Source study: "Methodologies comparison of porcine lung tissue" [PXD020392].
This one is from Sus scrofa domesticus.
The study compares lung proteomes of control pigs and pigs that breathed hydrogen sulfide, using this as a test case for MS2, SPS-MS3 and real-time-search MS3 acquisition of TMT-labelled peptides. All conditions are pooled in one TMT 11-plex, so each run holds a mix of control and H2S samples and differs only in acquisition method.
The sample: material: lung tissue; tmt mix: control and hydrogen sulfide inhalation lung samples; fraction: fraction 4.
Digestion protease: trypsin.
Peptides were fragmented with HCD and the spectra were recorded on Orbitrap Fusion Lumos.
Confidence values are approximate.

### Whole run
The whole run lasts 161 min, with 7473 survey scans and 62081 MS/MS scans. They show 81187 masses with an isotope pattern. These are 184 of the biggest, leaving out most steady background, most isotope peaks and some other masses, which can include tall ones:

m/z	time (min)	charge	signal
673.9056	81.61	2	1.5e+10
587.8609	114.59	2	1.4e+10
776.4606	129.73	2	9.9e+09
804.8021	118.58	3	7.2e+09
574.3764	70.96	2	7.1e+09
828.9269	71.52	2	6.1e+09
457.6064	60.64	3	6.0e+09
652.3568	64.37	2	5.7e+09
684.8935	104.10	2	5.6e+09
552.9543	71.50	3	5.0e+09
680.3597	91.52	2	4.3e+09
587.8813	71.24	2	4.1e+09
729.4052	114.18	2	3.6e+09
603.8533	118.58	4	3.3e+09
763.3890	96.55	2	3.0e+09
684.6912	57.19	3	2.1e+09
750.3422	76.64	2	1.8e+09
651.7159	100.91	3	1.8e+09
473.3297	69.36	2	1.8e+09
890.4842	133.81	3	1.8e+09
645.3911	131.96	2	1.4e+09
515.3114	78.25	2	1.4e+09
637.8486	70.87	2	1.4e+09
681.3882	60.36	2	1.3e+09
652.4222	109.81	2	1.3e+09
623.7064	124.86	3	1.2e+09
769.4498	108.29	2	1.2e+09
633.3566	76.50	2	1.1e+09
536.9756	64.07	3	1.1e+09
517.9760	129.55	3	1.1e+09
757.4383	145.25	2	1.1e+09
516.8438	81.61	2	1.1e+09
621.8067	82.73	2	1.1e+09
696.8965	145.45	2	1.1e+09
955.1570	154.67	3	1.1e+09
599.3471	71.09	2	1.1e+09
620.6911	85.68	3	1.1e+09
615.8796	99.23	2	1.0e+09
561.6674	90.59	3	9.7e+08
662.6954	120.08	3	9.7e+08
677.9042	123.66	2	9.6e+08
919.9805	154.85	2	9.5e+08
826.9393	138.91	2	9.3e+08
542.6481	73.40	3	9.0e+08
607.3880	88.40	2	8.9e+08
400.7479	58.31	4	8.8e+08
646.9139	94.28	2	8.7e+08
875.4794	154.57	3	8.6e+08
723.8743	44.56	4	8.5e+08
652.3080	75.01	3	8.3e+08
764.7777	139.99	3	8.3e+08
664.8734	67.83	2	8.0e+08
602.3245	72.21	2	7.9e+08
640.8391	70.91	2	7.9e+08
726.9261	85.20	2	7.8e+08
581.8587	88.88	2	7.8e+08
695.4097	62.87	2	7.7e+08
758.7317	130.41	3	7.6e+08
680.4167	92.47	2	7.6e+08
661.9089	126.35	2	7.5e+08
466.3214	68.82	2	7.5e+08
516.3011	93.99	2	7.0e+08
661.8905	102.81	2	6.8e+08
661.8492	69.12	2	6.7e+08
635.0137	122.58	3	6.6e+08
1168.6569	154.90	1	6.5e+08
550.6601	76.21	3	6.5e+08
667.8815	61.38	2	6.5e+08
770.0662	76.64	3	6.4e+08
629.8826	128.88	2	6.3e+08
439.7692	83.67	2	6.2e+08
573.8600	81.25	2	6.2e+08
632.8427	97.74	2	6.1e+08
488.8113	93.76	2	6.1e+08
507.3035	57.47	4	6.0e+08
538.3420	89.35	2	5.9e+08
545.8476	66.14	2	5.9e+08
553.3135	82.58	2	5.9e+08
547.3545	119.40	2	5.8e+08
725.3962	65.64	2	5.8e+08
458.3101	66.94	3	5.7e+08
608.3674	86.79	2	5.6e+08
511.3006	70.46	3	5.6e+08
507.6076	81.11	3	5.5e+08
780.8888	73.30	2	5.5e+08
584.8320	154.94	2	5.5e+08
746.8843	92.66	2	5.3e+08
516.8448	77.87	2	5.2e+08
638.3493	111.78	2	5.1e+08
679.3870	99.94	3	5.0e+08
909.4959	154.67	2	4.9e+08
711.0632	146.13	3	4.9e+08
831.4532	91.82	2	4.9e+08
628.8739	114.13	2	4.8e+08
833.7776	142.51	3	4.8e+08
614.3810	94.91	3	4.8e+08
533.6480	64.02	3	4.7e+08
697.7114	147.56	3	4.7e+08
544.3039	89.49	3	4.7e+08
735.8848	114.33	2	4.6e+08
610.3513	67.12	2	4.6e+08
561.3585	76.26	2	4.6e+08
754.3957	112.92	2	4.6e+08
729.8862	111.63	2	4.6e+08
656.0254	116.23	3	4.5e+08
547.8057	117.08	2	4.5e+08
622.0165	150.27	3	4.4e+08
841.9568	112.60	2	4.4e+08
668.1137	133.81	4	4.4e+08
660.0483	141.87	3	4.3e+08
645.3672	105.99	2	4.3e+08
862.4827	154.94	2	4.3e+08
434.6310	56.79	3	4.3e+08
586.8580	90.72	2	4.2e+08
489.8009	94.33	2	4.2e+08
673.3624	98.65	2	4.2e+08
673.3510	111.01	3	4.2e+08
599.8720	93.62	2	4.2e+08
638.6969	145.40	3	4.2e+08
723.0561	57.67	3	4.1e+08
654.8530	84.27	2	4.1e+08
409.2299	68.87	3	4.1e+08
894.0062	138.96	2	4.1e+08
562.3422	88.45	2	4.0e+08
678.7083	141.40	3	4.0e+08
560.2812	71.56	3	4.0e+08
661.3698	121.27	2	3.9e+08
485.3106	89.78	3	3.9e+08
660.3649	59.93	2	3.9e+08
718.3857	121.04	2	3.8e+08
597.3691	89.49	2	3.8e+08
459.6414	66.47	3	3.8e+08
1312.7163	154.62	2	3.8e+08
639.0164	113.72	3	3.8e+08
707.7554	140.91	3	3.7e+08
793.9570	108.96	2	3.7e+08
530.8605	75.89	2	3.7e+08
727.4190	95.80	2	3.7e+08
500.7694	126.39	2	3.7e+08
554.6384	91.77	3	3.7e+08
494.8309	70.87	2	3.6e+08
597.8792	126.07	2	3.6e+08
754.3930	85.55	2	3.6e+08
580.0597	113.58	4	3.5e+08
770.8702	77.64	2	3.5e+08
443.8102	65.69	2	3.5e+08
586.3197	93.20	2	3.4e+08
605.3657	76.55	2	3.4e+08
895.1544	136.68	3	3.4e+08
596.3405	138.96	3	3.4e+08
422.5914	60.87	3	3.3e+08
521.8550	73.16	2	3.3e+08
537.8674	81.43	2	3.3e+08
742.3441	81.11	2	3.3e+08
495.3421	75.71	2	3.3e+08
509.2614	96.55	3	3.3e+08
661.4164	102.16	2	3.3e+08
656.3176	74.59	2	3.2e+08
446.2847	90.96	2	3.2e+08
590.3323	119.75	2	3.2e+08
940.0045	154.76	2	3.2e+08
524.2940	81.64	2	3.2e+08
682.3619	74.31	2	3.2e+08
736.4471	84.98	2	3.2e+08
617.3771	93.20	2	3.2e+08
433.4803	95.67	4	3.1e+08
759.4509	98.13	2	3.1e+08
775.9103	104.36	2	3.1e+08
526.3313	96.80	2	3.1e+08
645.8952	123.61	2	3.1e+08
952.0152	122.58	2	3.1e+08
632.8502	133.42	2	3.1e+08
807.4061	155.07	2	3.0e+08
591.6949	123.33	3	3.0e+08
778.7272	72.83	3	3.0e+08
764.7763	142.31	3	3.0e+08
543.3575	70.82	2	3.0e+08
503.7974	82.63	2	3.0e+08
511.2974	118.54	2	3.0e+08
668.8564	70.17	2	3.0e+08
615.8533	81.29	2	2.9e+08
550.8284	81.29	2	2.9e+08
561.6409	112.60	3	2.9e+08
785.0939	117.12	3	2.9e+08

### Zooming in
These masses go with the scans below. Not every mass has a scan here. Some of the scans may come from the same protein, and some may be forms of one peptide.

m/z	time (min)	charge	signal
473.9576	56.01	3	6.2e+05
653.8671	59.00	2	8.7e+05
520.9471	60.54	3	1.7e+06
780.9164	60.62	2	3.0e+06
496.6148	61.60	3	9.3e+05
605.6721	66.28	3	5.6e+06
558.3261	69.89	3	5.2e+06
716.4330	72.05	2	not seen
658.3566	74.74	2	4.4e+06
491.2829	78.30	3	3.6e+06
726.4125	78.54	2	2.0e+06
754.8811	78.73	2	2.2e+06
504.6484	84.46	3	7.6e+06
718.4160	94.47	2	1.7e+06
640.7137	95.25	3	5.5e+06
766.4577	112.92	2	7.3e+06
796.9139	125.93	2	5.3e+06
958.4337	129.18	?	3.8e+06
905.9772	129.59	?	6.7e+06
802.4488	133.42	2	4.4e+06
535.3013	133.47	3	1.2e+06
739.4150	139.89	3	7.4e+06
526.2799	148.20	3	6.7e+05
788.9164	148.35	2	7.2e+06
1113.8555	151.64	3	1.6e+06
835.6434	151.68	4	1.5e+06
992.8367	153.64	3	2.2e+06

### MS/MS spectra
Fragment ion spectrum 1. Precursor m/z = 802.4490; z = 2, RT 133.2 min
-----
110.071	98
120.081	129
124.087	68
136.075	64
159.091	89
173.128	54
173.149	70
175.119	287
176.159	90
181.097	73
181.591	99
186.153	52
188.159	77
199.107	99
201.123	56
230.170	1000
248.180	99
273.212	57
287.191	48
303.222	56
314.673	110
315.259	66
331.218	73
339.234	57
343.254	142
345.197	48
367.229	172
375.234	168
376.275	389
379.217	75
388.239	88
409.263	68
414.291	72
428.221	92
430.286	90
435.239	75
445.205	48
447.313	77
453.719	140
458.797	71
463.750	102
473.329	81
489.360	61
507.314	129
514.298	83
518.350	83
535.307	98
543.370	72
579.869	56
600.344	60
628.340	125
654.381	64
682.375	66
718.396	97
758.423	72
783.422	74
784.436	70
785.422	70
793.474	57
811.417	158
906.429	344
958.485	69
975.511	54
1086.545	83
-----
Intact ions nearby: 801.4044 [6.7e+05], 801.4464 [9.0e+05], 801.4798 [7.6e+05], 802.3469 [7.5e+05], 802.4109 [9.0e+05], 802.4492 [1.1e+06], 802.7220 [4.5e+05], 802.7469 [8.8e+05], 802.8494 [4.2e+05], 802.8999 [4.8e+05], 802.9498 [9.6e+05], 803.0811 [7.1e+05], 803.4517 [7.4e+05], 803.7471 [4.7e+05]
Ions assigned:
376.275: y1 +K[TMT6plex]
447.313: y2 +A
518.350: y3 +A
793.474: y5 +FQ
331.218: b1 +[TMT6plex]-T
388.239: b2 +G
535.307: b3 +F
682.375: b4 +F
811.417: b5 +E
958.485: b6 +F
1086.545: b7 +Q
430.286: y2-NH3
628.340: y9-H2O++
303.222: a1
507.314: a3
654.381: a4
783.422: a5
120.081: imm(F)
230.170: tag ion
Possible identities:
- [TMT6plex]-TGFFEFQAAK[TMT6plex] | high
Protein: Leucine--tRNA ligase, cytoplasmic (A0A8D1M3I6)

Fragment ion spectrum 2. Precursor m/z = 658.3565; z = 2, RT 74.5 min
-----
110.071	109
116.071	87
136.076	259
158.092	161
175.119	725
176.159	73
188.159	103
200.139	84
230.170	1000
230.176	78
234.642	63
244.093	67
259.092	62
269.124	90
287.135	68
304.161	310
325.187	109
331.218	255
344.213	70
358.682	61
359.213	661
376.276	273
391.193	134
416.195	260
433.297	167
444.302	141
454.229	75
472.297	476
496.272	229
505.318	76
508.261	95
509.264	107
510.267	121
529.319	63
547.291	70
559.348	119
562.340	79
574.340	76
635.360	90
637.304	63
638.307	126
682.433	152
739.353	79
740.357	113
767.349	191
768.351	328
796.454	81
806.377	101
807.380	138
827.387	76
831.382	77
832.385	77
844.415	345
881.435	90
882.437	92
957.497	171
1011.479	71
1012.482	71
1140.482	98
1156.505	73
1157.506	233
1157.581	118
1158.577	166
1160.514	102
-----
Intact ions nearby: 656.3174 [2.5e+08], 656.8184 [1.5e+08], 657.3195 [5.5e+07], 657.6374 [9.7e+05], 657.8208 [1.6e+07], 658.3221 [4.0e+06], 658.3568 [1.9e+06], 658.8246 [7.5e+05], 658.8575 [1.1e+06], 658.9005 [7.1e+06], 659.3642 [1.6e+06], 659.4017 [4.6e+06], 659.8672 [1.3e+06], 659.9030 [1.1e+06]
Ions assigned:
175.119: y1 +R
304.161: y2 +E
391.193: y3 +S
844.415: y7
957.497: y8 +I
359.213: b1 +[TMT6plex]-E
472.297: b2 +I
682.433: b4 +PL
158.092: y1-NH3
287.135: y2-NH3
827.387: y7-NH3
331.218: a1
444.302: a2
325.187: internal-PLN
454.229: internal-PLNE
230.170: tag ion
Possible identities:
- [TMT6plex]-EIPLNESER | high
Protein: Golgin B1 (GOLGB1, A0A0B8RVV9)

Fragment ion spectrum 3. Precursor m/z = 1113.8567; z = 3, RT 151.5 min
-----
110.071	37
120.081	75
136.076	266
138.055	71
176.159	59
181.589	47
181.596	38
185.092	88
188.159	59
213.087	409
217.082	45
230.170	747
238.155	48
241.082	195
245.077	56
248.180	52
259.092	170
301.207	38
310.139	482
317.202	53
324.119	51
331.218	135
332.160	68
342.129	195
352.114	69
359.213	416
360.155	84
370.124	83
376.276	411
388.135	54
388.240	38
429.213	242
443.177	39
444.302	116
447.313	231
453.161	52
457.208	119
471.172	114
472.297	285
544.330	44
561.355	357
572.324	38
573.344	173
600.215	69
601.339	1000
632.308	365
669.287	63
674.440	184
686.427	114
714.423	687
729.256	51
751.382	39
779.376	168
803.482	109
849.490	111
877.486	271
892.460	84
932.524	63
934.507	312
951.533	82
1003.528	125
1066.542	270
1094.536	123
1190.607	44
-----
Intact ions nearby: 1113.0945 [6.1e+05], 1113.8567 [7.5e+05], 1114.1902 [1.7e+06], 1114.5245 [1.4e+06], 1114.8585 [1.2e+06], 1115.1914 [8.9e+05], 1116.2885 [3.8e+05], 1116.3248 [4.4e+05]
Ions assigned:
376.276: y1 +K[TMT6plex]
447.313: y2 +A
561.355: y3 +N
674.440: y4 +I
803.482: y5 +E
932.524: y6 +E
1190.607: y8 +EE
359.213: b1 +[TMT6plex]-E
472.297: b2 +I
601.339: b3 +E
714.423: b4 +L
877.486: b5 +Y
934.507: b6 +G
1094.536: b7 +C[Carbamidomethyl]
544.330: y3-NH3
331.218: a1
444.302: a2
573.344: a3
686.427: a4
849.490: a5
1066.542: a7
185.092: internal-PD-CO
213.087: internal-PD
217.082: internal-DE-CO
241.082: internal-EE-H2O
245.077: internal-DE
259.092: internal-EE
310.139: internal-PPD
324.119: internal-PDE-H2O
342.129: internal-PDE
360.155: internal-PDF
370.124: internal-EEE-H2O
388.135: internal-EEE
457.208: internal-PPDF
471.172: internal-PDEE
600.215: internal-PDEEE
669.287: internal-PPDFPD
729.256: internal-PDEEEE
120.081: imm(F)
136.076: imm(Y)
230.170: tag ion
Possible identities:
- [TMT6plex]-EIELYGC[Carbamidomethyl]PPDFPDEEEEEEEINAK[TMT6plex] | high
Protein: Leucine--tRNA ligase, cytoplasmic (A0A8D1M3I6)

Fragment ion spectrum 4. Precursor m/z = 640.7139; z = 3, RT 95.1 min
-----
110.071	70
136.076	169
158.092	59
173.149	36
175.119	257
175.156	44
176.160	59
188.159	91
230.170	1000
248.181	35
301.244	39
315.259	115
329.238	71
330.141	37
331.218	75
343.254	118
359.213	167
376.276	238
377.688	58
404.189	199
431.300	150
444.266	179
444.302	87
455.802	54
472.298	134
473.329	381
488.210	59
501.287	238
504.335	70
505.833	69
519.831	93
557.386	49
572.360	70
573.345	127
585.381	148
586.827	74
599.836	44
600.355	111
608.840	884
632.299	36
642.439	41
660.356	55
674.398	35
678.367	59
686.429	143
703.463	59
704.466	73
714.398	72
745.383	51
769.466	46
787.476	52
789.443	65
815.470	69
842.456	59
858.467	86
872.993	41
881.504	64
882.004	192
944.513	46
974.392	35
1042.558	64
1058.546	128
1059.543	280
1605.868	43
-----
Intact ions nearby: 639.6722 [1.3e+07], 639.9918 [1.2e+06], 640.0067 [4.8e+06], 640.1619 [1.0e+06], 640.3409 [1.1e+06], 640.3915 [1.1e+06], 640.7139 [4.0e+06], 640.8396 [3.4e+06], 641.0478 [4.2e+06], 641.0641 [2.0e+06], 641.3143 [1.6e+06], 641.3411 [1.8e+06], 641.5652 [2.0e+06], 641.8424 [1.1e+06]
Ions assigned:
376.276: y1 +K[TMT6plex]
504.335: y2 +Q
431.300: y3++ +K[TMT6plex]
674.398: y7++
789.443: y9++ +TE
343.254: b1 +[TMT6plex]-I
444.302: b2 +T
573.345: b3 +E
686.429: b4 +L
815.470: b5 +E
944.513: b6 +E
1059.543: b7 +D
315.259: a1
787.476: a5
230.170: tag ion
Possible identities:
- [TMT6plex]-ITELEEDK[TMT6plex]QK[TMT6plex] | high
Protein: Golgin B1 (GOLGB1, A0A0B8RVV9)

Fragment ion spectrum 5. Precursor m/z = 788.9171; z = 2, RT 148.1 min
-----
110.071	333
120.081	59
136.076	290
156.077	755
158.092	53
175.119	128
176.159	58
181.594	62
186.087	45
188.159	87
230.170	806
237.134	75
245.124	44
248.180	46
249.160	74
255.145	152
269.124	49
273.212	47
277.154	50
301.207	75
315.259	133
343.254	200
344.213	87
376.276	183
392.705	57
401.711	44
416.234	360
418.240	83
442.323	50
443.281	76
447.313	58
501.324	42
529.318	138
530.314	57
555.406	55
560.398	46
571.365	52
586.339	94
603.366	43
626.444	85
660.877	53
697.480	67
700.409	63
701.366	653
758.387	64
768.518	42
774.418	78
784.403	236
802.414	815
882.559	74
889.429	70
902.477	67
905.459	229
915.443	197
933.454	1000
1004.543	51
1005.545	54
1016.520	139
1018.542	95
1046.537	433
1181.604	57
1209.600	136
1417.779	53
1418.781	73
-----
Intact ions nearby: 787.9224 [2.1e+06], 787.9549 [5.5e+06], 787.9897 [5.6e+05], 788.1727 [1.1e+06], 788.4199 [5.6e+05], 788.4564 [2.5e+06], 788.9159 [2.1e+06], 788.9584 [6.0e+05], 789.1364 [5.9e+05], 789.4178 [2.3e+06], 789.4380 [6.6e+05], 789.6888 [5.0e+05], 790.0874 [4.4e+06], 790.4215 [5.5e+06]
Ions assigned:
156.077: y1 +H
255.145: y2 +V
301.207: b1 +[TMT6plex]-A
416.234: b2 +D
529.318: b3 +I
586.339: b4 +G
701.366: b5 +D
802.414: b6 +T
933.454: b7 +M
1046.537: b8 +I
1209.600: b9 +Y
237.134: y2-H2O
784.403: b6-H2O
915.443: b7-H2O
273.212: a1
501.324: a3
774.418: a6
905.459: a7
1018.542: a8
1181.604: a9
249.160: internal-IY-CO
277.154: internal-IY
110.071: imm(H)
136.076: imm(Y)
230.170: tag ion
Possible identities:
- [TMT6plex]-ADIGDTMIYLVH | high
Protein: Leucine--tRNA ligase, cytoplasmic (A0A8D1M3I6)

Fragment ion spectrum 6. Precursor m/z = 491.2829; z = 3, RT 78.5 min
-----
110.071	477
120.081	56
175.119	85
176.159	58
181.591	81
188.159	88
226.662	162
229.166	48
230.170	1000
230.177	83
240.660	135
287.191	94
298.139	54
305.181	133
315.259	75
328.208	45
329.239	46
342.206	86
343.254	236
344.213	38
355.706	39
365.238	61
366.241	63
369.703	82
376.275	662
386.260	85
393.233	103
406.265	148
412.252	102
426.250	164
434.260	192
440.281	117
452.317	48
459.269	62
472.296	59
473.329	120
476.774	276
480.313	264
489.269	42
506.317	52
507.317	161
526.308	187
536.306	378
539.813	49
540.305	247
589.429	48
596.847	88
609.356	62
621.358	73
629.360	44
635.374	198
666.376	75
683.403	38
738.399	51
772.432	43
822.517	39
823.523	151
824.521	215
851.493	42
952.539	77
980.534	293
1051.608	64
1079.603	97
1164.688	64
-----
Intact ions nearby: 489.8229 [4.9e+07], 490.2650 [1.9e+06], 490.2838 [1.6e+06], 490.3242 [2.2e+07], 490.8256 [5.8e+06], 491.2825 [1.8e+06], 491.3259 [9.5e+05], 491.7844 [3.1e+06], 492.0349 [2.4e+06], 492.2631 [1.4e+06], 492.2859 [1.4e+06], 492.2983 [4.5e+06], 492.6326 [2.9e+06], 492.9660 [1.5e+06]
Ions assigned:
376.275: y1 +K[TMT6plex]
507.317: y2 +M
621.358: y3 +N
343.254: b1 +[TMT6plex]-L
480.313: b2 +H
240.660: b2++
609.356: b3 +E
305.181: b3++
738.399: b4 +E
369.703: b4++
315.259: a1
452.317: a2
110.071: imm(H)
230.170: tag ion
Possible identities:
- [TMT6plex]-LHEEINMK[TMT6plex] | high
Protein: Golgin B1 (GOLGB1, A0A0B8RVV9)

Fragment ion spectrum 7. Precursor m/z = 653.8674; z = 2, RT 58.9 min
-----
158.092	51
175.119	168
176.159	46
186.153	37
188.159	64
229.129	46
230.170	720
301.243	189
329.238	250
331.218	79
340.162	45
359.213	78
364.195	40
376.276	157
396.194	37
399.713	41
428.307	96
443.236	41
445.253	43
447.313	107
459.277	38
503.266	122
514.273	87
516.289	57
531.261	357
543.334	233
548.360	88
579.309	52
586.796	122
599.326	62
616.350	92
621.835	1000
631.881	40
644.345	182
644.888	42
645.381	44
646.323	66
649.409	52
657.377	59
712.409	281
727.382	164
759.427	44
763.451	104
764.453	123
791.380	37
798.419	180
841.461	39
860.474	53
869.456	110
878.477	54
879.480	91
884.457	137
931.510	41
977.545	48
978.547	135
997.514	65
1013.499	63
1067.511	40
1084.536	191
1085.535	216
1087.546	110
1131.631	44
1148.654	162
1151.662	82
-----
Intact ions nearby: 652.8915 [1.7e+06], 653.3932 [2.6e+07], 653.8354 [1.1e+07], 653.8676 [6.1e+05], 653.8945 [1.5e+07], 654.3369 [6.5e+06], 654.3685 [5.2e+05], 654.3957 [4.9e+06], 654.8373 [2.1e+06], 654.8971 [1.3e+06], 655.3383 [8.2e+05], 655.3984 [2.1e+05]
Ions assigned:
175.119: y1 +R
331.218: b1 +[TMT6plex]-T
459.277: b2 +Q
158.092: y1-NH3
230.170: tag ion
Possible identities:
- [TMT6plex]-TQGPRAFGSR selected as M+1 | very low
- [TMT6plex]-GASDEEIK[TMT6plex] | very low
Likely co-fragmented peptide: [TMT6plex]-VVDNTTAK[TMT6plex], 2+, precursor 653.39. Ions: y1 376.276, b2 428.307, y2 447.313, b3 543.334, y3 548.360, y4 649.409, b4 657.377, y5 763.451, y6 878.477, y7 977.545

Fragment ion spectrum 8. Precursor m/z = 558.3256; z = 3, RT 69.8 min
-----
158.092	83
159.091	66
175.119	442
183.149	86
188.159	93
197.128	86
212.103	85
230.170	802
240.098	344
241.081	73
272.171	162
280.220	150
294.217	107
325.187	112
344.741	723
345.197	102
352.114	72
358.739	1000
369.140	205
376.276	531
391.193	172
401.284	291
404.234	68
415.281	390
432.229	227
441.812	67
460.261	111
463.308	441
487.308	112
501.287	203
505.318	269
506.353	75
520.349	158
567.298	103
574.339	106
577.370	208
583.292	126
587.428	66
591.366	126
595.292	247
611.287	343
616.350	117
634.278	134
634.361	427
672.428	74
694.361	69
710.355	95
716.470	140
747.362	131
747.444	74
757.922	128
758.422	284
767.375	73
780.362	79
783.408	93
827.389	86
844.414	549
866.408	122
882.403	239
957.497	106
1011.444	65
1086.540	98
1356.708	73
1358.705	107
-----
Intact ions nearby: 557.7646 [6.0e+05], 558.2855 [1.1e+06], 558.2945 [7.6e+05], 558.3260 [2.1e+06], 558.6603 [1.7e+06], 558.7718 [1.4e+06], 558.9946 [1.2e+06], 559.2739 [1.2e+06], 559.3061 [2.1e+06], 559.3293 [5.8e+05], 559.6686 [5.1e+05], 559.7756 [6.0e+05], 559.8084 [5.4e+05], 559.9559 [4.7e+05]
Compared with scan 2, this peptide measures about 357.26 Da heavier. Shared peaks include that scan's y1, y3, y7 and y8. Shifted by that mass: scan 2's b1 to 716.470 (b2 here).
Ions assigned:
175.119: y1 +R
391.193: y3 +SE
634.278: y5 +NE
747.362: y6 +L
844.414: y7 +P
957.497: y8 +I
1086.540: y9 +E
587.428: b1 +[TMT6plex]-K[TMT6plex]
294.217: b1++
716.470: b2 +E
358.739: b2++
415.281: b3++ +I
520.349: b5++ +PL
577.370: b6++ +N
158.092: y1-NH3
827.389: y7-NH3
325.187: internal-PLN
230.170: tag ion
Possible identities:
- [TMT6plex]-K[TMT6plex]EIPLNESER | high
Protein: Golgin B1 (GOLGB1, A0A0B8RVV9)

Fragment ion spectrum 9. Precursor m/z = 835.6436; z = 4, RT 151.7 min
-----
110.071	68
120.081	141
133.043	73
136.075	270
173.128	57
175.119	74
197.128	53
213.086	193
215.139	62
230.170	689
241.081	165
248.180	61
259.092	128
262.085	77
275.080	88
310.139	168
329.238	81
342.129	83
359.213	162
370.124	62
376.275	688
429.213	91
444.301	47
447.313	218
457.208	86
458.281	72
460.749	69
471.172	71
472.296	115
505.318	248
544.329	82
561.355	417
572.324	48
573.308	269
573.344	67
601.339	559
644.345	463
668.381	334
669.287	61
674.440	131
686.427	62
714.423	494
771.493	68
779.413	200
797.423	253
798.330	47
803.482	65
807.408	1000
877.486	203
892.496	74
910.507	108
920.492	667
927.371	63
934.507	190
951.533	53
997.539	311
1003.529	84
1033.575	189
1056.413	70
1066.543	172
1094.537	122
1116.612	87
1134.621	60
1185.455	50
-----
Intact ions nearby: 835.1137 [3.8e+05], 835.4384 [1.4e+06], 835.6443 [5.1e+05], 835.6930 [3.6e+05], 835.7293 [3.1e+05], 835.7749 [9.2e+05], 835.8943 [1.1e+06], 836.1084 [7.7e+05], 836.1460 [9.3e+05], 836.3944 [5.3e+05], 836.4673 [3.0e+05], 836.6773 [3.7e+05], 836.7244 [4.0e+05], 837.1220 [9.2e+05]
Same neutral mass as scan 3, in a different charge state and at about the same time. Shared peaks include that scan's b5, b6, b7, y1, y2, y3, y4 and y5.
Ions assigned:
376.275: y1 +K[TMT6plex]
447.313: y2 +A
561.355: y3 +N
674.440: y4 +I
803.482: y5 +E
359.213: b1 +[TMT6plex]-E
472.296: b2 +I
601.339: b3 +E
714.423: b4 +L
877.486: b5 +Y
934.507: b6 +G
1094.537: b7 +C[Carbamidomethyl]
544.329: y3-NH3
444.301: a2
573.344: a3
686.427: a4
1066.543: a7
310.139: internal-PPD
342.129: internal-PDE
457.208: internal-PPDF
471.172: internal-PDEE
669.287: internal-PPDFPD
120.081: imm(F)
133.043: imm(C(cam))
136.075: imm(Y)
230.170: tag ion
Possible identities:
- [TMT6plex]-EIELYGC[Carbamidomethyl]PPDFPDEEEEEEEINAK[TMT6plex] | high
Protein: Leucine--tRNA ligase, cytoplasmic (A0A8D1M3I6)
Likely co-fragmented peptide: [TMT6plex]-VEDAYILTC[Carbamidomethyl]NVSLEYEK[TMT6plex], 3+, precursor 835.44. Ions: b2 458.281, y2 505.318, b3 573.308, b4 644.345, y3 668.381, y4 797.423, b5 807.408, y5 910.507, b6 920.492, y6 997.539, b7 1033.575, b8 1134.621

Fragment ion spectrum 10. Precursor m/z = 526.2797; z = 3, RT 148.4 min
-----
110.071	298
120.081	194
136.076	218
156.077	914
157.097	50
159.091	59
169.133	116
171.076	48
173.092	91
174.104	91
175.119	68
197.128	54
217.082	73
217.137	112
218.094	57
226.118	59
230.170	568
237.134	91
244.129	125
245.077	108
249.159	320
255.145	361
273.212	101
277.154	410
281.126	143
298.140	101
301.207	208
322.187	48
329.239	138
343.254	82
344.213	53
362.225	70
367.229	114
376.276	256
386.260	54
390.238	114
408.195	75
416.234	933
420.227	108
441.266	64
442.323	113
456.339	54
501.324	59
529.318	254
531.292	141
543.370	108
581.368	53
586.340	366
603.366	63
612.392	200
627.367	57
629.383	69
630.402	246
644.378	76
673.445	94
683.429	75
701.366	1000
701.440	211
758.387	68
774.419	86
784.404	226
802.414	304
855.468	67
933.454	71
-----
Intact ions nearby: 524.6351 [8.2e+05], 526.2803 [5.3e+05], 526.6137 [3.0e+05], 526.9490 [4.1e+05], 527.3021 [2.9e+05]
Same neutral mass as scan 5, at another charge and at about the same time. Shared peaks include that scan's b2, b3, b4, b5, b6, b7, y1 and y2.
Ions assigned:
156.077: y1 +H
255.145: y2 +V
531.292: y4 +YL
644.378: y5 +I
301.207: b1 +[TMT6plex]-A
416.234: b2 +D
529.318: b3 +I
586.340: b4 +G
701.366: b5 +D
802.414: b6 +T
933.454: b7 +M
237.134: y2-H2O
784.404: b6-H2O
273.212: a1
501.324: a3
774.419: a6
217.082: internal-DT
249.159: internal-IY-CO
277.154: internal-IY
390.238: internal-IYL
408.195: internal-MIY
110.071: imm(H)
136.076: imm(Y)
230.170: tag ion
Possible identities:
- [TMT6plex]-ADIGDTMIYLVH | high
Protein: Leucine--tRNA ligase, cytoplasmic (A0A8D1M3I6)

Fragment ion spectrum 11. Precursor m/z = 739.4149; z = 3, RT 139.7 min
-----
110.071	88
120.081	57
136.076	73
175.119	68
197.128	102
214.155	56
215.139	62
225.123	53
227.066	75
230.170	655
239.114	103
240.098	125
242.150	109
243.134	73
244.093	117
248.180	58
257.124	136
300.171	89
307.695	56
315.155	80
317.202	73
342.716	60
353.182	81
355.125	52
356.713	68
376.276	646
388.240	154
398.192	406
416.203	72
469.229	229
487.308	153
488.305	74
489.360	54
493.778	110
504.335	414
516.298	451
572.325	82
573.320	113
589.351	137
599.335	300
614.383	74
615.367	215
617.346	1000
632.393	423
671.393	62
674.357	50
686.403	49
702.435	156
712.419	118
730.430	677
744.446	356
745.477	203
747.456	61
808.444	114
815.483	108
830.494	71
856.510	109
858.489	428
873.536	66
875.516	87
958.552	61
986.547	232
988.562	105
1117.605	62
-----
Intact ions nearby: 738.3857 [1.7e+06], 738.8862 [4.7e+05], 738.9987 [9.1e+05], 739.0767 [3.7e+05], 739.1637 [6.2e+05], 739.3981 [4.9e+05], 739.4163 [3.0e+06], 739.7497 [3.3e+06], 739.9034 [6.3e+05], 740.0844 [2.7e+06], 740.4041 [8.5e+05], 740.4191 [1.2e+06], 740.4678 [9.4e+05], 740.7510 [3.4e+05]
Ions assigned:
376.276: y1 +K[TMT6plex]
504.335: y2 +Q
632.393: y3 +Q
745.477: y4 +L
873.536: y5 +Q
988.562: y6 +D
1117.605: y7 +E
317.202: b1 +[TMT6plex]-S
388.240: b2 +A
516.298: b3 +Q
617.346: b4 +T
730.430: b5 +I
858.489: b6 +Q
986.547: b7 +Q
487.308: y2-NH3
614.383: y3-H2O
615.367: y3-NH3
856.510: y5-NH3
599.335: b4-H2O
712.419: b5-H2O
488.305: a3
589.351: a4
702.435: a5
830.494: a6
958.552: a7
197.128: internal-TI-H2O
214.155: internal-IQ-CO
215.139: internal-TI
225.123: internal-LE-H2O
242.150: internal-IQ
243.134: internal-LE
244.093: internal-DQ
257.124: internal-QQ
230.170: tag ion
Possible identities:
- [TMT6plex]-SAQTIQQLEDQLQQK[TMT6plex] | high
Protein: Golgin B1 (GOLGB1, A0A0B8RVV9)

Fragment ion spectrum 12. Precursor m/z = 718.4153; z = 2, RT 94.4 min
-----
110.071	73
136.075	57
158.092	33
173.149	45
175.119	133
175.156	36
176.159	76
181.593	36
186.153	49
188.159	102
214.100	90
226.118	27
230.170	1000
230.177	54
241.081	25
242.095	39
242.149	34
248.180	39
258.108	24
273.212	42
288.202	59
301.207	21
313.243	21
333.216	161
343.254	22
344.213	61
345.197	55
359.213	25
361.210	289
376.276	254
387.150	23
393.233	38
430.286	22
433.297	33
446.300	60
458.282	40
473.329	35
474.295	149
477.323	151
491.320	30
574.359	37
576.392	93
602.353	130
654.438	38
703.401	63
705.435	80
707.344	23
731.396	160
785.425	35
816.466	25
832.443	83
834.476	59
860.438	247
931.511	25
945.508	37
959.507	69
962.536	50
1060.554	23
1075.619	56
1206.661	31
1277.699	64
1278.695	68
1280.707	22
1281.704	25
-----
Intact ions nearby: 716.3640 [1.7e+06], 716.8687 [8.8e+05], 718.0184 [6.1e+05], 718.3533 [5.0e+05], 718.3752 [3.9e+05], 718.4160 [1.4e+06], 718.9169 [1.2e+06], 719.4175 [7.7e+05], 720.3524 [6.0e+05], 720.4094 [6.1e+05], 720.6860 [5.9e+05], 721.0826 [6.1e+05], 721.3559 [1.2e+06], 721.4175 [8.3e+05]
Ions assigned:
376.276: y1 +K[TMT6plex]
477.323: y2 +T
576.392: y3 +V
705.435: y4 +E
834.476: y5 +E
962.536: y6 +Q
1075.619: y7 +L
361.210: b1 +[TMT6plex]-M
474.295: b2 +L
602.353: b3 +Q
731.396: b4 +E
860.438: b5 +E
959.507: b6 +V
1060.554: b7 +T
344.213: y4-H2O++
816.466: y5-H2O
945.508: y6-NH3
333.216: a1
446.300: a2
574.359: a3
703.401: a4
832.443: a5
931.511: a6
242.149: internal-LQ
258.108: internal-QE
387.150: internal-QEE
230.170: tag ion
Possible identities:
- [TMT6plex]-MLQEEVTK[TMT6plex] | high
Protein: Golgin B1 (GOLGB1, A0A0B8RVV9)

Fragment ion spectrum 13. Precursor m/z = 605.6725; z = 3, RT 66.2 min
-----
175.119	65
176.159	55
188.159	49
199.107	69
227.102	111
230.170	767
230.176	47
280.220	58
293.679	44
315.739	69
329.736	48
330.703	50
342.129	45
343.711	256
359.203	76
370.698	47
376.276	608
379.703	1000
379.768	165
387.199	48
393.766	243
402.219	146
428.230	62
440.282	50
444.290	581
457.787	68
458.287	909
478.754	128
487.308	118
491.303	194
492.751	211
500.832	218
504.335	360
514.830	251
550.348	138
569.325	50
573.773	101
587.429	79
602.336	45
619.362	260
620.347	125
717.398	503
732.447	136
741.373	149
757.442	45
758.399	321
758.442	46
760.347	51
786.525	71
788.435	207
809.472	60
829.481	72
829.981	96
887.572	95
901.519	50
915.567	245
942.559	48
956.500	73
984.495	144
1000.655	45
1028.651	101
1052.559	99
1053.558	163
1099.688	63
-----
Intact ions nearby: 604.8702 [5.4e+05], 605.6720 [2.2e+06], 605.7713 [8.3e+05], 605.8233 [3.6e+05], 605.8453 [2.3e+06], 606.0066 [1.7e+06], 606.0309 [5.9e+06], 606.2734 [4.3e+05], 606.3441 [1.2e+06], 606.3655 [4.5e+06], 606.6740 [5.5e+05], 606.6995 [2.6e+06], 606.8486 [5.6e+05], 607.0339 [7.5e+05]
Ions assigned:
376.276: y1 +K[TMT6plex]
504.335: y2 +Q
619.362: y3 +D
732.447: y4 +I
293.679: b3++ +[TMT6plex]-RAE
758.399: b5 +GD
379.703: b5++
428.230: b6++ +P
984.495: b7 +E
492.751: b7++
487.308: y2-NH3
602.336: y3-NH3
440.282: b2-NH3
569.325: b3-NH3
741.373: b5-NH3
370.698: b5-H2O++
956.500: a7
342.129: internal-DPE
230.170: tag ion
Possible identities:
- [TMT6plex]-RAEGDPEVIDQK[TMT6plex] | high
Protein: Golgin B1 (GOLGB1, A0A0B8RVV9)
Likely co-fragmented peptide: [TMT6plex]-K[TMT6plex]AQEIAPEDK[TMT6plex], 3+, precursor 606.03. Ions: y2 491.303, y3 620.347, y4 717.398, b3 786.525, y5 788.435, y6 901.519, b4 915.567, b5 1028.651, b6 1099.688

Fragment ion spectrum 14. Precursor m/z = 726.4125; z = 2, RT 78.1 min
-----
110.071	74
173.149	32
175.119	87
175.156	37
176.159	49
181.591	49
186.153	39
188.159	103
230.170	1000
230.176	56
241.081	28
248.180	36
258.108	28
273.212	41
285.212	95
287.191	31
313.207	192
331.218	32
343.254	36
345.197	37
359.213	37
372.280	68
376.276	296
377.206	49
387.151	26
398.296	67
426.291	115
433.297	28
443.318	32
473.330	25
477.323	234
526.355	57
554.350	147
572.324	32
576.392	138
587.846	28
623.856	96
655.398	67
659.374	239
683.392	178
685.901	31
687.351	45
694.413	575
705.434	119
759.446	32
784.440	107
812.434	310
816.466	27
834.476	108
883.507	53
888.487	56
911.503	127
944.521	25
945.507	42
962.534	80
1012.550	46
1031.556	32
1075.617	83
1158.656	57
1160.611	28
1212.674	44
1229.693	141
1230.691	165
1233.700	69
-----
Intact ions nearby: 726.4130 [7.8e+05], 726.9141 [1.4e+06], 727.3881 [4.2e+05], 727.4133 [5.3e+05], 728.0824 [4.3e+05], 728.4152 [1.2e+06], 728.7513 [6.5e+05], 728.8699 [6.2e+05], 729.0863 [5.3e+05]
Against scan 12, this peptide measures about 15.99 Da heavier. Shared peaks include scan 12's y1, y2, y3, y4, y5, y6 and y7. Shifted by that mass: that scan's b1 to 377.206.
Ions assigned:
376.276: y1 +K[TMT6plex]
477.323: y2 +T
576.392: y3 +V
705.434: y4 +E
834.476: y5 +E
962.534: y6 +Q
1075.617: y7 +L
377.206: b1 +[TMT6plex]-M[Oxidation]
816.466: y5-H2O
944.521: y6-H2O
945.507: y6-NH3
426.291: b2-CH4SO
554.350: b3-CH4SO
683.392: b4-CH4SO
812.434: b5-CH4SO
911.503: b6-CH4SO
1012.550: b7-CH4SO
694.413: parent-CH4SO++
230.170: tag ion
Possible identities:
- [TMT6plex]-M[Oxidation]LQEEVTK[TMT6plex] | high
Protein: Golgin B1 (GOLGB1, A0A0B8RVV9)

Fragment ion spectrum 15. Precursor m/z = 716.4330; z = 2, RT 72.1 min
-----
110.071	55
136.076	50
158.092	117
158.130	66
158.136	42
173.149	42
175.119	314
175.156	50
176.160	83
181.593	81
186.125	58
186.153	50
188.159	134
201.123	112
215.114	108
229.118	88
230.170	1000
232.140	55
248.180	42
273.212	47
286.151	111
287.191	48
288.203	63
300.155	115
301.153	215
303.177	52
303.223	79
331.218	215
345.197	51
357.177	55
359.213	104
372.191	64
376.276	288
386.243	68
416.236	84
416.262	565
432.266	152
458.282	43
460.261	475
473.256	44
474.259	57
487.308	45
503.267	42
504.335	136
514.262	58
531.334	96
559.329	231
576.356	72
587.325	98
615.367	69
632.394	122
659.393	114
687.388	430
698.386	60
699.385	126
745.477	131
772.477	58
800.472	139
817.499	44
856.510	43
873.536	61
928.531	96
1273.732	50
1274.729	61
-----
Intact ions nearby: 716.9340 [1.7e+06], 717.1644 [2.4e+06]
Ions assigned:
376.276: y1 +K[TMT6plex]
504.335: y2 +Q
632.394: y3 +Q
745.477: y4 +L
873.536: y5 +Q
331.218: b1 +[TMT6plex]-T
460.261: b2 +E
559.329: b3 +V
687.388: b4 +Q
800.472: b5 +L
928.531: b6 +Q
487.308: y2-NH3
615.367: y3-NH3
856.510: y5-NH3
303.223: a1
432.266: a2
531.334: a3
659.393: a4
772.477: a5
357.177: internal-EVQ
230.170: tag ion
Possible identities:
- [TMT6plex]-TEVQLQQK[TMT6plex] | high
Protein: Golgin B1 (GOLGB1, A0A0B8RVV9)

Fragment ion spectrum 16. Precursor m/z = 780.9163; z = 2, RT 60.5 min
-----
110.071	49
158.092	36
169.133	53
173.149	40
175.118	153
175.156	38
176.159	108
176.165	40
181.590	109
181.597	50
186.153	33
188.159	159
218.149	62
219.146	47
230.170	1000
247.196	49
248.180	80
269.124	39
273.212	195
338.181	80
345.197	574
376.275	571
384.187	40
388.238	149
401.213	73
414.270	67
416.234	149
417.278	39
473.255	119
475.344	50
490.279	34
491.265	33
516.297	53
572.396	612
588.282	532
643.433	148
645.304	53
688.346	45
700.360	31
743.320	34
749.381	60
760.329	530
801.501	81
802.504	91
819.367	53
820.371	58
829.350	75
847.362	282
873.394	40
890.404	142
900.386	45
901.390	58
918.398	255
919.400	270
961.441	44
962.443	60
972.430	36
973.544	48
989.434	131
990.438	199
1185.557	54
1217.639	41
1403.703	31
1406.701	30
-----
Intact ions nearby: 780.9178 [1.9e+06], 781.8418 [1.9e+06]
Ions assigned:
376.275: y1 +K[TMT6plex]
475.344: y2 +V
572.396: y3 +P
643.433: y4 +A
801.501: y6 +SA
973.544: y8 +GD
345.197: b1 +[TMT6plex]-D
416.234: b2 +A
473.255: b3 +G
588.282: b4 +D
645.304: b5 +G
760.329: b6 +D
847.362: b7 +S
918.398: b8 +A
989.434: b9 +A
1185.557: b11 +PV
829.350: b7-H2O
900.386: b8-H2O
388.238: a2
819.367: a7
890.404: a8
961.441: a9
230.170: tag ion
919.400: b8 isotope
Possible identities:
- [TMT6plex]-DAGDGDSAAPVK[TMT6plex] | high
Protein: Golgin B1 (GOLGB1, A0A0B8RVV9)

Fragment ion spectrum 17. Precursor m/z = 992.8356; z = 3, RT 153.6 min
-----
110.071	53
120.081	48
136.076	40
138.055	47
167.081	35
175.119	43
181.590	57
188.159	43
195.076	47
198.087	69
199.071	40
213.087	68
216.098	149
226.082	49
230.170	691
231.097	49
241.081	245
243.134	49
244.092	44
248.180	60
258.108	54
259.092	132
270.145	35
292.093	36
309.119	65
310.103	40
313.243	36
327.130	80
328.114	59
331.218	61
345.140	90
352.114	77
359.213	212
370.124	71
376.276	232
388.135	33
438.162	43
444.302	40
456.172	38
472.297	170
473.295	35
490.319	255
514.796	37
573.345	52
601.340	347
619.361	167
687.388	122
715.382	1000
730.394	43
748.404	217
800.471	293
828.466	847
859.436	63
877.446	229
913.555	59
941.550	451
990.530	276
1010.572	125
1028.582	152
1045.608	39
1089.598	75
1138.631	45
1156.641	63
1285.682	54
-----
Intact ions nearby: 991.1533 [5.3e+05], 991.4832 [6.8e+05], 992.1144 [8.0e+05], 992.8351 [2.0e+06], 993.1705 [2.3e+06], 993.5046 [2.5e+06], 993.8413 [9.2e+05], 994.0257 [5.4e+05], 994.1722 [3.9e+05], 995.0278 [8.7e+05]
Ions assigned:
376.276: y1 +K[TMT6plex]
490.319: y2 +N
619.361: y3 +E
748.404: y4 +E
877.446: y5 +E
990.530: y6 +L
1089.598: y7 +V
359.213: b1 +[TMT6plex]-E
472.297: b2 +L
601.340: b3 +E
715.382: b4 +N
828.466: b5 +L
941.550: b6 +L
1028.582: b7 +S
1156.641: b8 +Q
1285.682: b9 +E
473.295: y2-NH3
730.394: y4-H2O
859.436: y5-H2O
1010.572: b7-H2O
1138.631: b8-H2O
331.218: a1
444.302: a2
573.345: a3
687.388: a4
800.471: a5
913.555: a6
198.087: internal-SQ-H2O
216.098: internal-SQ
226.082: internal-EN-H2O
231.097: internal-EE-CO
241.081: internal-EE-H2O
243.134: internal-LE
244.092: internal-EN
258.108: internal-QE
259.092: internal-EE
327.130: internal-SQE-H2O
345.140: internal-SQE
370.124: internal-EEE-H2O
388.135: internal-EEE
230.170: tag ion
Possible identities:
- [TMT6plex]-ELENLLSQEEEENTVLEEENK[TMT6plex] | high
Protein: Golgin B1 (GOLGB1, A0A0B8RVV9)

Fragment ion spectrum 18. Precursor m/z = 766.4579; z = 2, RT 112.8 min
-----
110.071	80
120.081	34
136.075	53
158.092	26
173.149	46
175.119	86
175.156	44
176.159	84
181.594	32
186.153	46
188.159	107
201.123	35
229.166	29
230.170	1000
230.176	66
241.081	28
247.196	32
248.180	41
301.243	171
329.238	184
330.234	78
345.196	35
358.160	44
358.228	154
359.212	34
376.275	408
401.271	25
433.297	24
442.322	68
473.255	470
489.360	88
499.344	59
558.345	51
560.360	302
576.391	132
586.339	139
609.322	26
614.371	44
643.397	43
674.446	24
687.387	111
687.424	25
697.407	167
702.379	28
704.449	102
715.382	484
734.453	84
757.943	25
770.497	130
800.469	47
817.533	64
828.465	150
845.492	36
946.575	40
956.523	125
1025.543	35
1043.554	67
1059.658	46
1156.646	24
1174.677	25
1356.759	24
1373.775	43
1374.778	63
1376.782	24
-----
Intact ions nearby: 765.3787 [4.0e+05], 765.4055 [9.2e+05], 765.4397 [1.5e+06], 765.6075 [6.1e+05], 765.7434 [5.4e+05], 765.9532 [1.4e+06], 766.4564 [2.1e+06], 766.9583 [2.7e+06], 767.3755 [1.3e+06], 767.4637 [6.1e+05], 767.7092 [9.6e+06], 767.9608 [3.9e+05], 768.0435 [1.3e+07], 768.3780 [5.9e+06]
Ions assigned:
376.275: y1 +K[TMT6plex]
489.360: y2 +L
576.391: y3 +S
704.449: y4 +Q
817.533: y5 +I
946.575: y6 +E
1059.658: y7 +L
1174.677: y8 +D
358.228: b1 +[TMT6plex]-Q
473.255: b2 +D
586.339: b3 +L
715.382: b4 +E
828.465: b5 +I
956.523: b6 +Q
1043.554: b7 +S
1156.646: b8 +L
687.424: y4-NH3
1025.543: b7-H2O
330.234: a1
558.345: a3
687.387: a4
800.469: a5
757.943: parent-NH3++
201.123: internal-SL
358.160: internal-DLE
230.170: tag ion
Possible identities:
- [TMT6plex]-QDLEIQSLK[TMT6plex] | high
Protein: Golgin B1 (GOLGB1, A0A0B8RVV9)

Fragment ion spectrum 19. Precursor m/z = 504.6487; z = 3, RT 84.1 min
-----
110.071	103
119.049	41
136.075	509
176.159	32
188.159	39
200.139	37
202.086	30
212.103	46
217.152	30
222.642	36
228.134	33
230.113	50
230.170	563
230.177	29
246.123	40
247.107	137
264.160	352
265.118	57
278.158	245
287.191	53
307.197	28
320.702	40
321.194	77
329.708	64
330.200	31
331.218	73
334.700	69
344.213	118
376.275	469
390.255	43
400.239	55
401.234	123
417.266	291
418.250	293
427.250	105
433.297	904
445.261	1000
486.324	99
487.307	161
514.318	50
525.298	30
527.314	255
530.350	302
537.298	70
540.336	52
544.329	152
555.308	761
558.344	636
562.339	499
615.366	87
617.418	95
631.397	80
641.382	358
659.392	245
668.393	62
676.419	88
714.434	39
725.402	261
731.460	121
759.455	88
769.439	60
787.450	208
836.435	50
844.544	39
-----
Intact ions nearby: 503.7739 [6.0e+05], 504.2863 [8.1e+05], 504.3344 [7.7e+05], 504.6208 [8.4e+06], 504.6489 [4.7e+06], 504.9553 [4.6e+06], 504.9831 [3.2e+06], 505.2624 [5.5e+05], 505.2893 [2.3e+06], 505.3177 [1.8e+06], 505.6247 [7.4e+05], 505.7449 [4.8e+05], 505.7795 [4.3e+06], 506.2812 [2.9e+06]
Ions assigned:
376.275: y1 +K[TMT6plex]
617.418: y3 +LQ
731.460: y4 +N
844.544: y5 +L
331.218: b1 +[TMT6plex]-T
418.250: b2 +S
555.308: b3 +H
278.158: b3++
668.393: b4 +I
334.700: b4++
486.324: y2-H2O
487.307: y2-NH3
714.434: y4-NH3
400.239: b2-H2O
537.298: b3-H2O
390.255: a2
527.314: a3
110.071: imm(H)
230.170: tag ion
Possible identities:
- [TMT6plex]-TSHILNLQK[TMT6plex] | high
Protein: Golgin B1 (GOLGB1, A0A0B8RVV9)
Likely co-fragmented peptide: [TMT6plex]-GGTLTQYEGK[TMT6plex], 3+, precursor 504.62. Ions: b2 344.213, y2 433.297, b3 445.261, b4 558.344, y3 562.339, b5 659.392, y4 725.402, b6 787.450

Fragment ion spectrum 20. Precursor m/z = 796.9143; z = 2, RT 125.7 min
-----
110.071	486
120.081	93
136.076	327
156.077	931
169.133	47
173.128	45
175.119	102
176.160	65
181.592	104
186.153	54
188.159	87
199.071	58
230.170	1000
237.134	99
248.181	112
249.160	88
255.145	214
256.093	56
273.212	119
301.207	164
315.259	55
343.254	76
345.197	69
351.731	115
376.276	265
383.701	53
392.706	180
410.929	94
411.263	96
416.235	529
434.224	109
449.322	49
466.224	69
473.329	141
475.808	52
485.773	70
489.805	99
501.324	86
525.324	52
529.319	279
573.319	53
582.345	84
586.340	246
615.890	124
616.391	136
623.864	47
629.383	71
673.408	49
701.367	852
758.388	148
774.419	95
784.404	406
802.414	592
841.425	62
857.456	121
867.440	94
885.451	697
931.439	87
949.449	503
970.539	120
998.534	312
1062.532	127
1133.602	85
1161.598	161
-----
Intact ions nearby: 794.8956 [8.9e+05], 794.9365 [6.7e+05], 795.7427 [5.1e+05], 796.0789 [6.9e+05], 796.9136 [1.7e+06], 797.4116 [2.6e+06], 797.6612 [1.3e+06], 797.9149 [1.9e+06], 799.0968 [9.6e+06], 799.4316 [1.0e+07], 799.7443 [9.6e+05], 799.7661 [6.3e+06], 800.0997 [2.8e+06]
Compared with scan 5, the neutral mass is about 15.99 Da heavier. The peaks in common include scan 5's b1, b2, b3, b4, b5, b6, y1 and y2. Moved by the same mass: that scan's b7 to 949.449, b8 to 1062.532.
Ions assigned:
156.077: y1 +H
255.145: y2 +V
301.207: b1 +[TMT6plex]-A
416.235: b2 +D
529.319: b3 +I
586.340: b4 +G
701.367: b5 +D
802.414: b6 +T
949.449: b7 +M[Oxidation]
1062.532: b8 +I
237.134: y2-H2O
784.404: b6-H2O
885.451: b7-CH4SO
931.439: b7-H2O
998.534: b8-CH4SO
1161.598: b9-CH4SO
273.212: a1
501.324: a3
774.419: a6
110.071: imm(H)
136.076: imm(Y)
230.170: tag ion
Possible identities:
- [TMT6plex]-ADIGDTM[Oxidation]IYLVH | high
Protein: Leucine--tRNA ligase, cytoplasmic (A0A8D1M3I6)

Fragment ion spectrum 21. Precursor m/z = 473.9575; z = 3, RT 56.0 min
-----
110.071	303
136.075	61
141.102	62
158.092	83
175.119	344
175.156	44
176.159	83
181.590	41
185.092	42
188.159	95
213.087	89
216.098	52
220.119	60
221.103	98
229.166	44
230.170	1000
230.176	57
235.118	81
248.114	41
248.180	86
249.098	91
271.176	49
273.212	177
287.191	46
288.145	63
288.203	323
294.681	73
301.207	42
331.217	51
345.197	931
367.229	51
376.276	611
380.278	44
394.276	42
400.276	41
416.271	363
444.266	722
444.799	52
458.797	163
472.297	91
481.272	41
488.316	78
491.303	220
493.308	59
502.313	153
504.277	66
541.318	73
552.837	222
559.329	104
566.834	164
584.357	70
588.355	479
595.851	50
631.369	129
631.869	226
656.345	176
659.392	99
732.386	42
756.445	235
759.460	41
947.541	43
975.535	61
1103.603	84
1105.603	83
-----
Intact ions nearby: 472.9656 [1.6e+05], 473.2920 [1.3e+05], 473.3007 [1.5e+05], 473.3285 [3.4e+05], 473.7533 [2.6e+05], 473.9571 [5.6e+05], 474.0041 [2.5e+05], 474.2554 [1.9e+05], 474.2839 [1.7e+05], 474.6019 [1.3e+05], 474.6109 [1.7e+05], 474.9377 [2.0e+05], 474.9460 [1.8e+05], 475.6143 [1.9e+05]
Ions assigned:
175.119: y1 +R
288.203: y2 +I
504.277: y4 +SE
732.386: y6 +VE
331.217: b1 +[TMT6plex]-T
394.276: b3++ +K[TMT6plex]V
458.797: b4++ +E
502.313: b5++ +S
566.834: b6++ +E
158.092: y1-NH3
271.176: y2-NH3
493.308: b5-H2O++
230.170: tag ion
Possible identities:
- [TMT6plex]-TK[TMT6plex]VESEIR | high
Protein: Golgin B1 (GOLGB1, A0A0B8RVV9)

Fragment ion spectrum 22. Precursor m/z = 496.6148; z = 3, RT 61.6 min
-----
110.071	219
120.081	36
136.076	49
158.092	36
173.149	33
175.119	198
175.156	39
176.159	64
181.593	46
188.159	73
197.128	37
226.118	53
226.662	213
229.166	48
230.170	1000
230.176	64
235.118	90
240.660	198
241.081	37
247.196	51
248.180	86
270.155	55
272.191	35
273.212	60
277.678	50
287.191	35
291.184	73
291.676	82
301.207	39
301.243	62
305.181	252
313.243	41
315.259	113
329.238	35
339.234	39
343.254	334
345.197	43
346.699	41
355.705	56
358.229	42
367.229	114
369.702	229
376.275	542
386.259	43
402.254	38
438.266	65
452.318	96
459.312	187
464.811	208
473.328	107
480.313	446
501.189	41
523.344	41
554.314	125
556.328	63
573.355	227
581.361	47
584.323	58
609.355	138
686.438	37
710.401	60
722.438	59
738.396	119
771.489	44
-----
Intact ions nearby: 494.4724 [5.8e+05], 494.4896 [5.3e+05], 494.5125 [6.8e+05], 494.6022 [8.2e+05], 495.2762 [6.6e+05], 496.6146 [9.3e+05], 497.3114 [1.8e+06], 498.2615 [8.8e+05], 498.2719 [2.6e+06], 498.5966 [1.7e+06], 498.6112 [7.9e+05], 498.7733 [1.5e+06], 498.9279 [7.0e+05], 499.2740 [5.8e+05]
Compared with scan 6, the neutral mass is about 16.00 Da heavier. The peaks in common include that scan's b1, b2, b2++, b3, b3++, b4, b4++ and y1.
Ions assigned:
376.275: y1 +K[TMT6plex]
343.254: b1 +[TMT6plex]-L
480.313: b2 +H
240.660: b2++
609.355: b3 +E
305.181: b3++
738.396: b4 +E
369.702: b4++
459.312: y2-CH4SO
573.355: y3-CH4SO
686.438: y4-CH4SO
315.259: a1
452.318: a2
581.361: a3
710.401: a4
110.071: imm(H)
230.170: tag ion
Possible identities:
- [TMT6plex]-LHEEINM[Oxidation]K[TMT6plex] | high
Protein: Golgin B1 (GOLGB1, A0A0B8RVV9)

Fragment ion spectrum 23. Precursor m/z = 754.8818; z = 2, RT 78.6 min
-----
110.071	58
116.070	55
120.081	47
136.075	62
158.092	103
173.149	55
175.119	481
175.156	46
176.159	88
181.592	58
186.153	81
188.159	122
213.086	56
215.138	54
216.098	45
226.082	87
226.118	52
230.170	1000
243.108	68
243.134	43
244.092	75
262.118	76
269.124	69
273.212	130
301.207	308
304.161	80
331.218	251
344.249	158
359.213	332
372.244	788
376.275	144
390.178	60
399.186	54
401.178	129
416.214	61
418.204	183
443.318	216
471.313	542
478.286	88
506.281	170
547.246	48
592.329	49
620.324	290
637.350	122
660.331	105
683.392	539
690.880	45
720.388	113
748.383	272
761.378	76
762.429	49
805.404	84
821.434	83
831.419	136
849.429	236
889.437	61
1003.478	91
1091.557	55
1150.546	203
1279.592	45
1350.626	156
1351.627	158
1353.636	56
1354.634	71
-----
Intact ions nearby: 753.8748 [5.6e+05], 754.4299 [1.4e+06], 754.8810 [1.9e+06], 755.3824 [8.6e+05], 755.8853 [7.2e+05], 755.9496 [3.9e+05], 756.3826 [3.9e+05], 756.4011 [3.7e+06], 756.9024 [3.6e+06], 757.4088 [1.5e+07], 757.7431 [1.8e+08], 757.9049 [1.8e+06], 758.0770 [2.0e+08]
Ions assigned:
175.119: y1 +R
304.161: y2 +E
418.204: y3 +N
547.246: y4 +E
660.331: y5 +L
761.378: y6 +T
889.437: y7 +Q
1003.478: y8 +N
1150.546: y9 +F
359.213: b1 +[TMT6plex]-E
506.281: b2 +F
620.324: b3 +N
748.383: b4 +Q
849.429: b5 +T
1091.557: b7 +LE
158.092: y1-NH3
401.178: y3-NH3
831.419: b5-H2O
331.218: a1
478.286: a2
592.329: a3
720.388: a4
821.434: a5
390.178: internal-FNQ
120.081: imm(F)
230.170: tag ion
Possible identities:
- [TMT6plex]-EFNQTLENER | high
Protein: Golgin B1 (GOLGB1, A0A0B8RVV9)

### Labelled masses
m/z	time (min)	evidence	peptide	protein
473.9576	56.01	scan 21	[TMT6plex]-TK[TMT6plex]VESEIR	GOLGB1
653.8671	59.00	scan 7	[TMT6plex]-TQGPRAFGSR selected as M+1 (only a guess)	-
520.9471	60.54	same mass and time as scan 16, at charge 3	[TMT6plex]-DAGDGDSAAPVK[TMT6plex]	GOLGB1
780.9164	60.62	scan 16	[TMT6plex]-DAGDGDSAAPVK[TMT6plex]	GOLGB1
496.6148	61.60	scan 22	[TMT6plex]-LHEEINM[Oxidation]K[TMT6plex]	GOLGB1
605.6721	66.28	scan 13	[TMT6plex]-RAEGDPEVIDQK[TMT6plex]	GOLGB1
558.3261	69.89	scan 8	[TMT6plex]-K[TMT6plex]EIPLNESER	GOLGB1
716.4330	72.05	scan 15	[TMT6plex]-TEVQLQQK[TMT6plex]	GOLGB1
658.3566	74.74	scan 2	[TMT6plex]-EIPLNESER	GOLGB1
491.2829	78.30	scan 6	[TMT6plex]-LHEEINMK[TMT6plex]	GOLGB1
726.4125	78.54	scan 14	[TMT6plex]-M[Oxidation]LQEEVTK[TMT6plex]	GOLGB1
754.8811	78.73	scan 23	[TMT6plex]-EFNQTLENER	GOLGB1
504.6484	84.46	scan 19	[TMT6plex]-TSHILNLQK[TMT6plex]	GOLGB1
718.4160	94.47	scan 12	[TMT6plex]-MLQEEVTK[TMT6plex]	GOLGB1
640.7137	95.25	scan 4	[TMT6plex]-ITELEEDK[TMT6plex]QK[TMT6plex]	GOLGB1
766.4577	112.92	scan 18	[TMT6plex]-QDLEIQSLK[TMT6plex]	GOLGB1
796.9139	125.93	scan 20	[TMT6plex]-ADIGDTM[Oxidation]IYLVH	Leucine--tRNA ligase, cytoplasmic (A0A8D1M3I6)
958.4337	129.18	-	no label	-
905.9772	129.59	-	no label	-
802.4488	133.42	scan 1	[TMT6plex]-TGFFEFQAAK[TMT6plex]	Leucine--tRNA ligase, cytoplasmic (A0A8D1M3I6)
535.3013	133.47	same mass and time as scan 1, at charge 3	[TMT6plex]-TGFFEFQAAK[TMT6plex]	Leucine--tRNA ligase, cytoplasmic (A0A8D1M3I6)
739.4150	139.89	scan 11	[TMT6plex]-SAQTIQQLEDQLQQK[TMT6plex]	GOLGB1
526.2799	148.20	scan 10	[TMT6plex]-ADIGDTMIYLVH	Leucine--tRNA ligase, cytoplasmic (A0A8D1M3I6)
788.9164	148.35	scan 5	[TMT6plex]-ADIGDTMIYLVH	Leucine--tRNA ligase, cytoplasmic (A0A8D1M3I6)
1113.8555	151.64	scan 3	[TMT6plex]-EIELYGC[Carbamidomethyl]PPDFPDEEEEEEEINAK[TMT6plex]	Leucine--tRNA ligase, cytoplasmic (A0A8D1M3I6)
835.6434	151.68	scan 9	[TMT6plex]-EIELYGC[Carbamidomethyl]PPDFPDEEEEEEEINAK[TMT6plex]	Leucine--tRNA ligase, cytoplasmic (A0A8D1M3I6)
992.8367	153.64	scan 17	[TMT6plex]-ELENLLSQEEEENTVLEEENK[TMT6plex]	GOLGB1

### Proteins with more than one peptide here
- Scans 1, 3, 5, 9, 10 and 20: 3 peptides of Leucine--tRNA ligase, cytoplasmic (A0A8D1M3I6). These scans cover residues 146-169, 862-871 and 1204-1215 of its 1215 residues.
- Scans 2, 4, 6, 8, 11, 12, 13, 14, 15, 16, 17, 18, 19, 21, 22 and 23: 14 peptides of Golgin B1 (GOLGB1, A0A0B8RVV9). These scans cover residues 341-349, 379-393, 549-560, 991-1000, 1097-1108, 1316-1324, 1816-1825, 1828-1837, 1853-1860, 1947-1954, 2237-2244, 2340-2347 and 2379-2399 of its 3231 residues.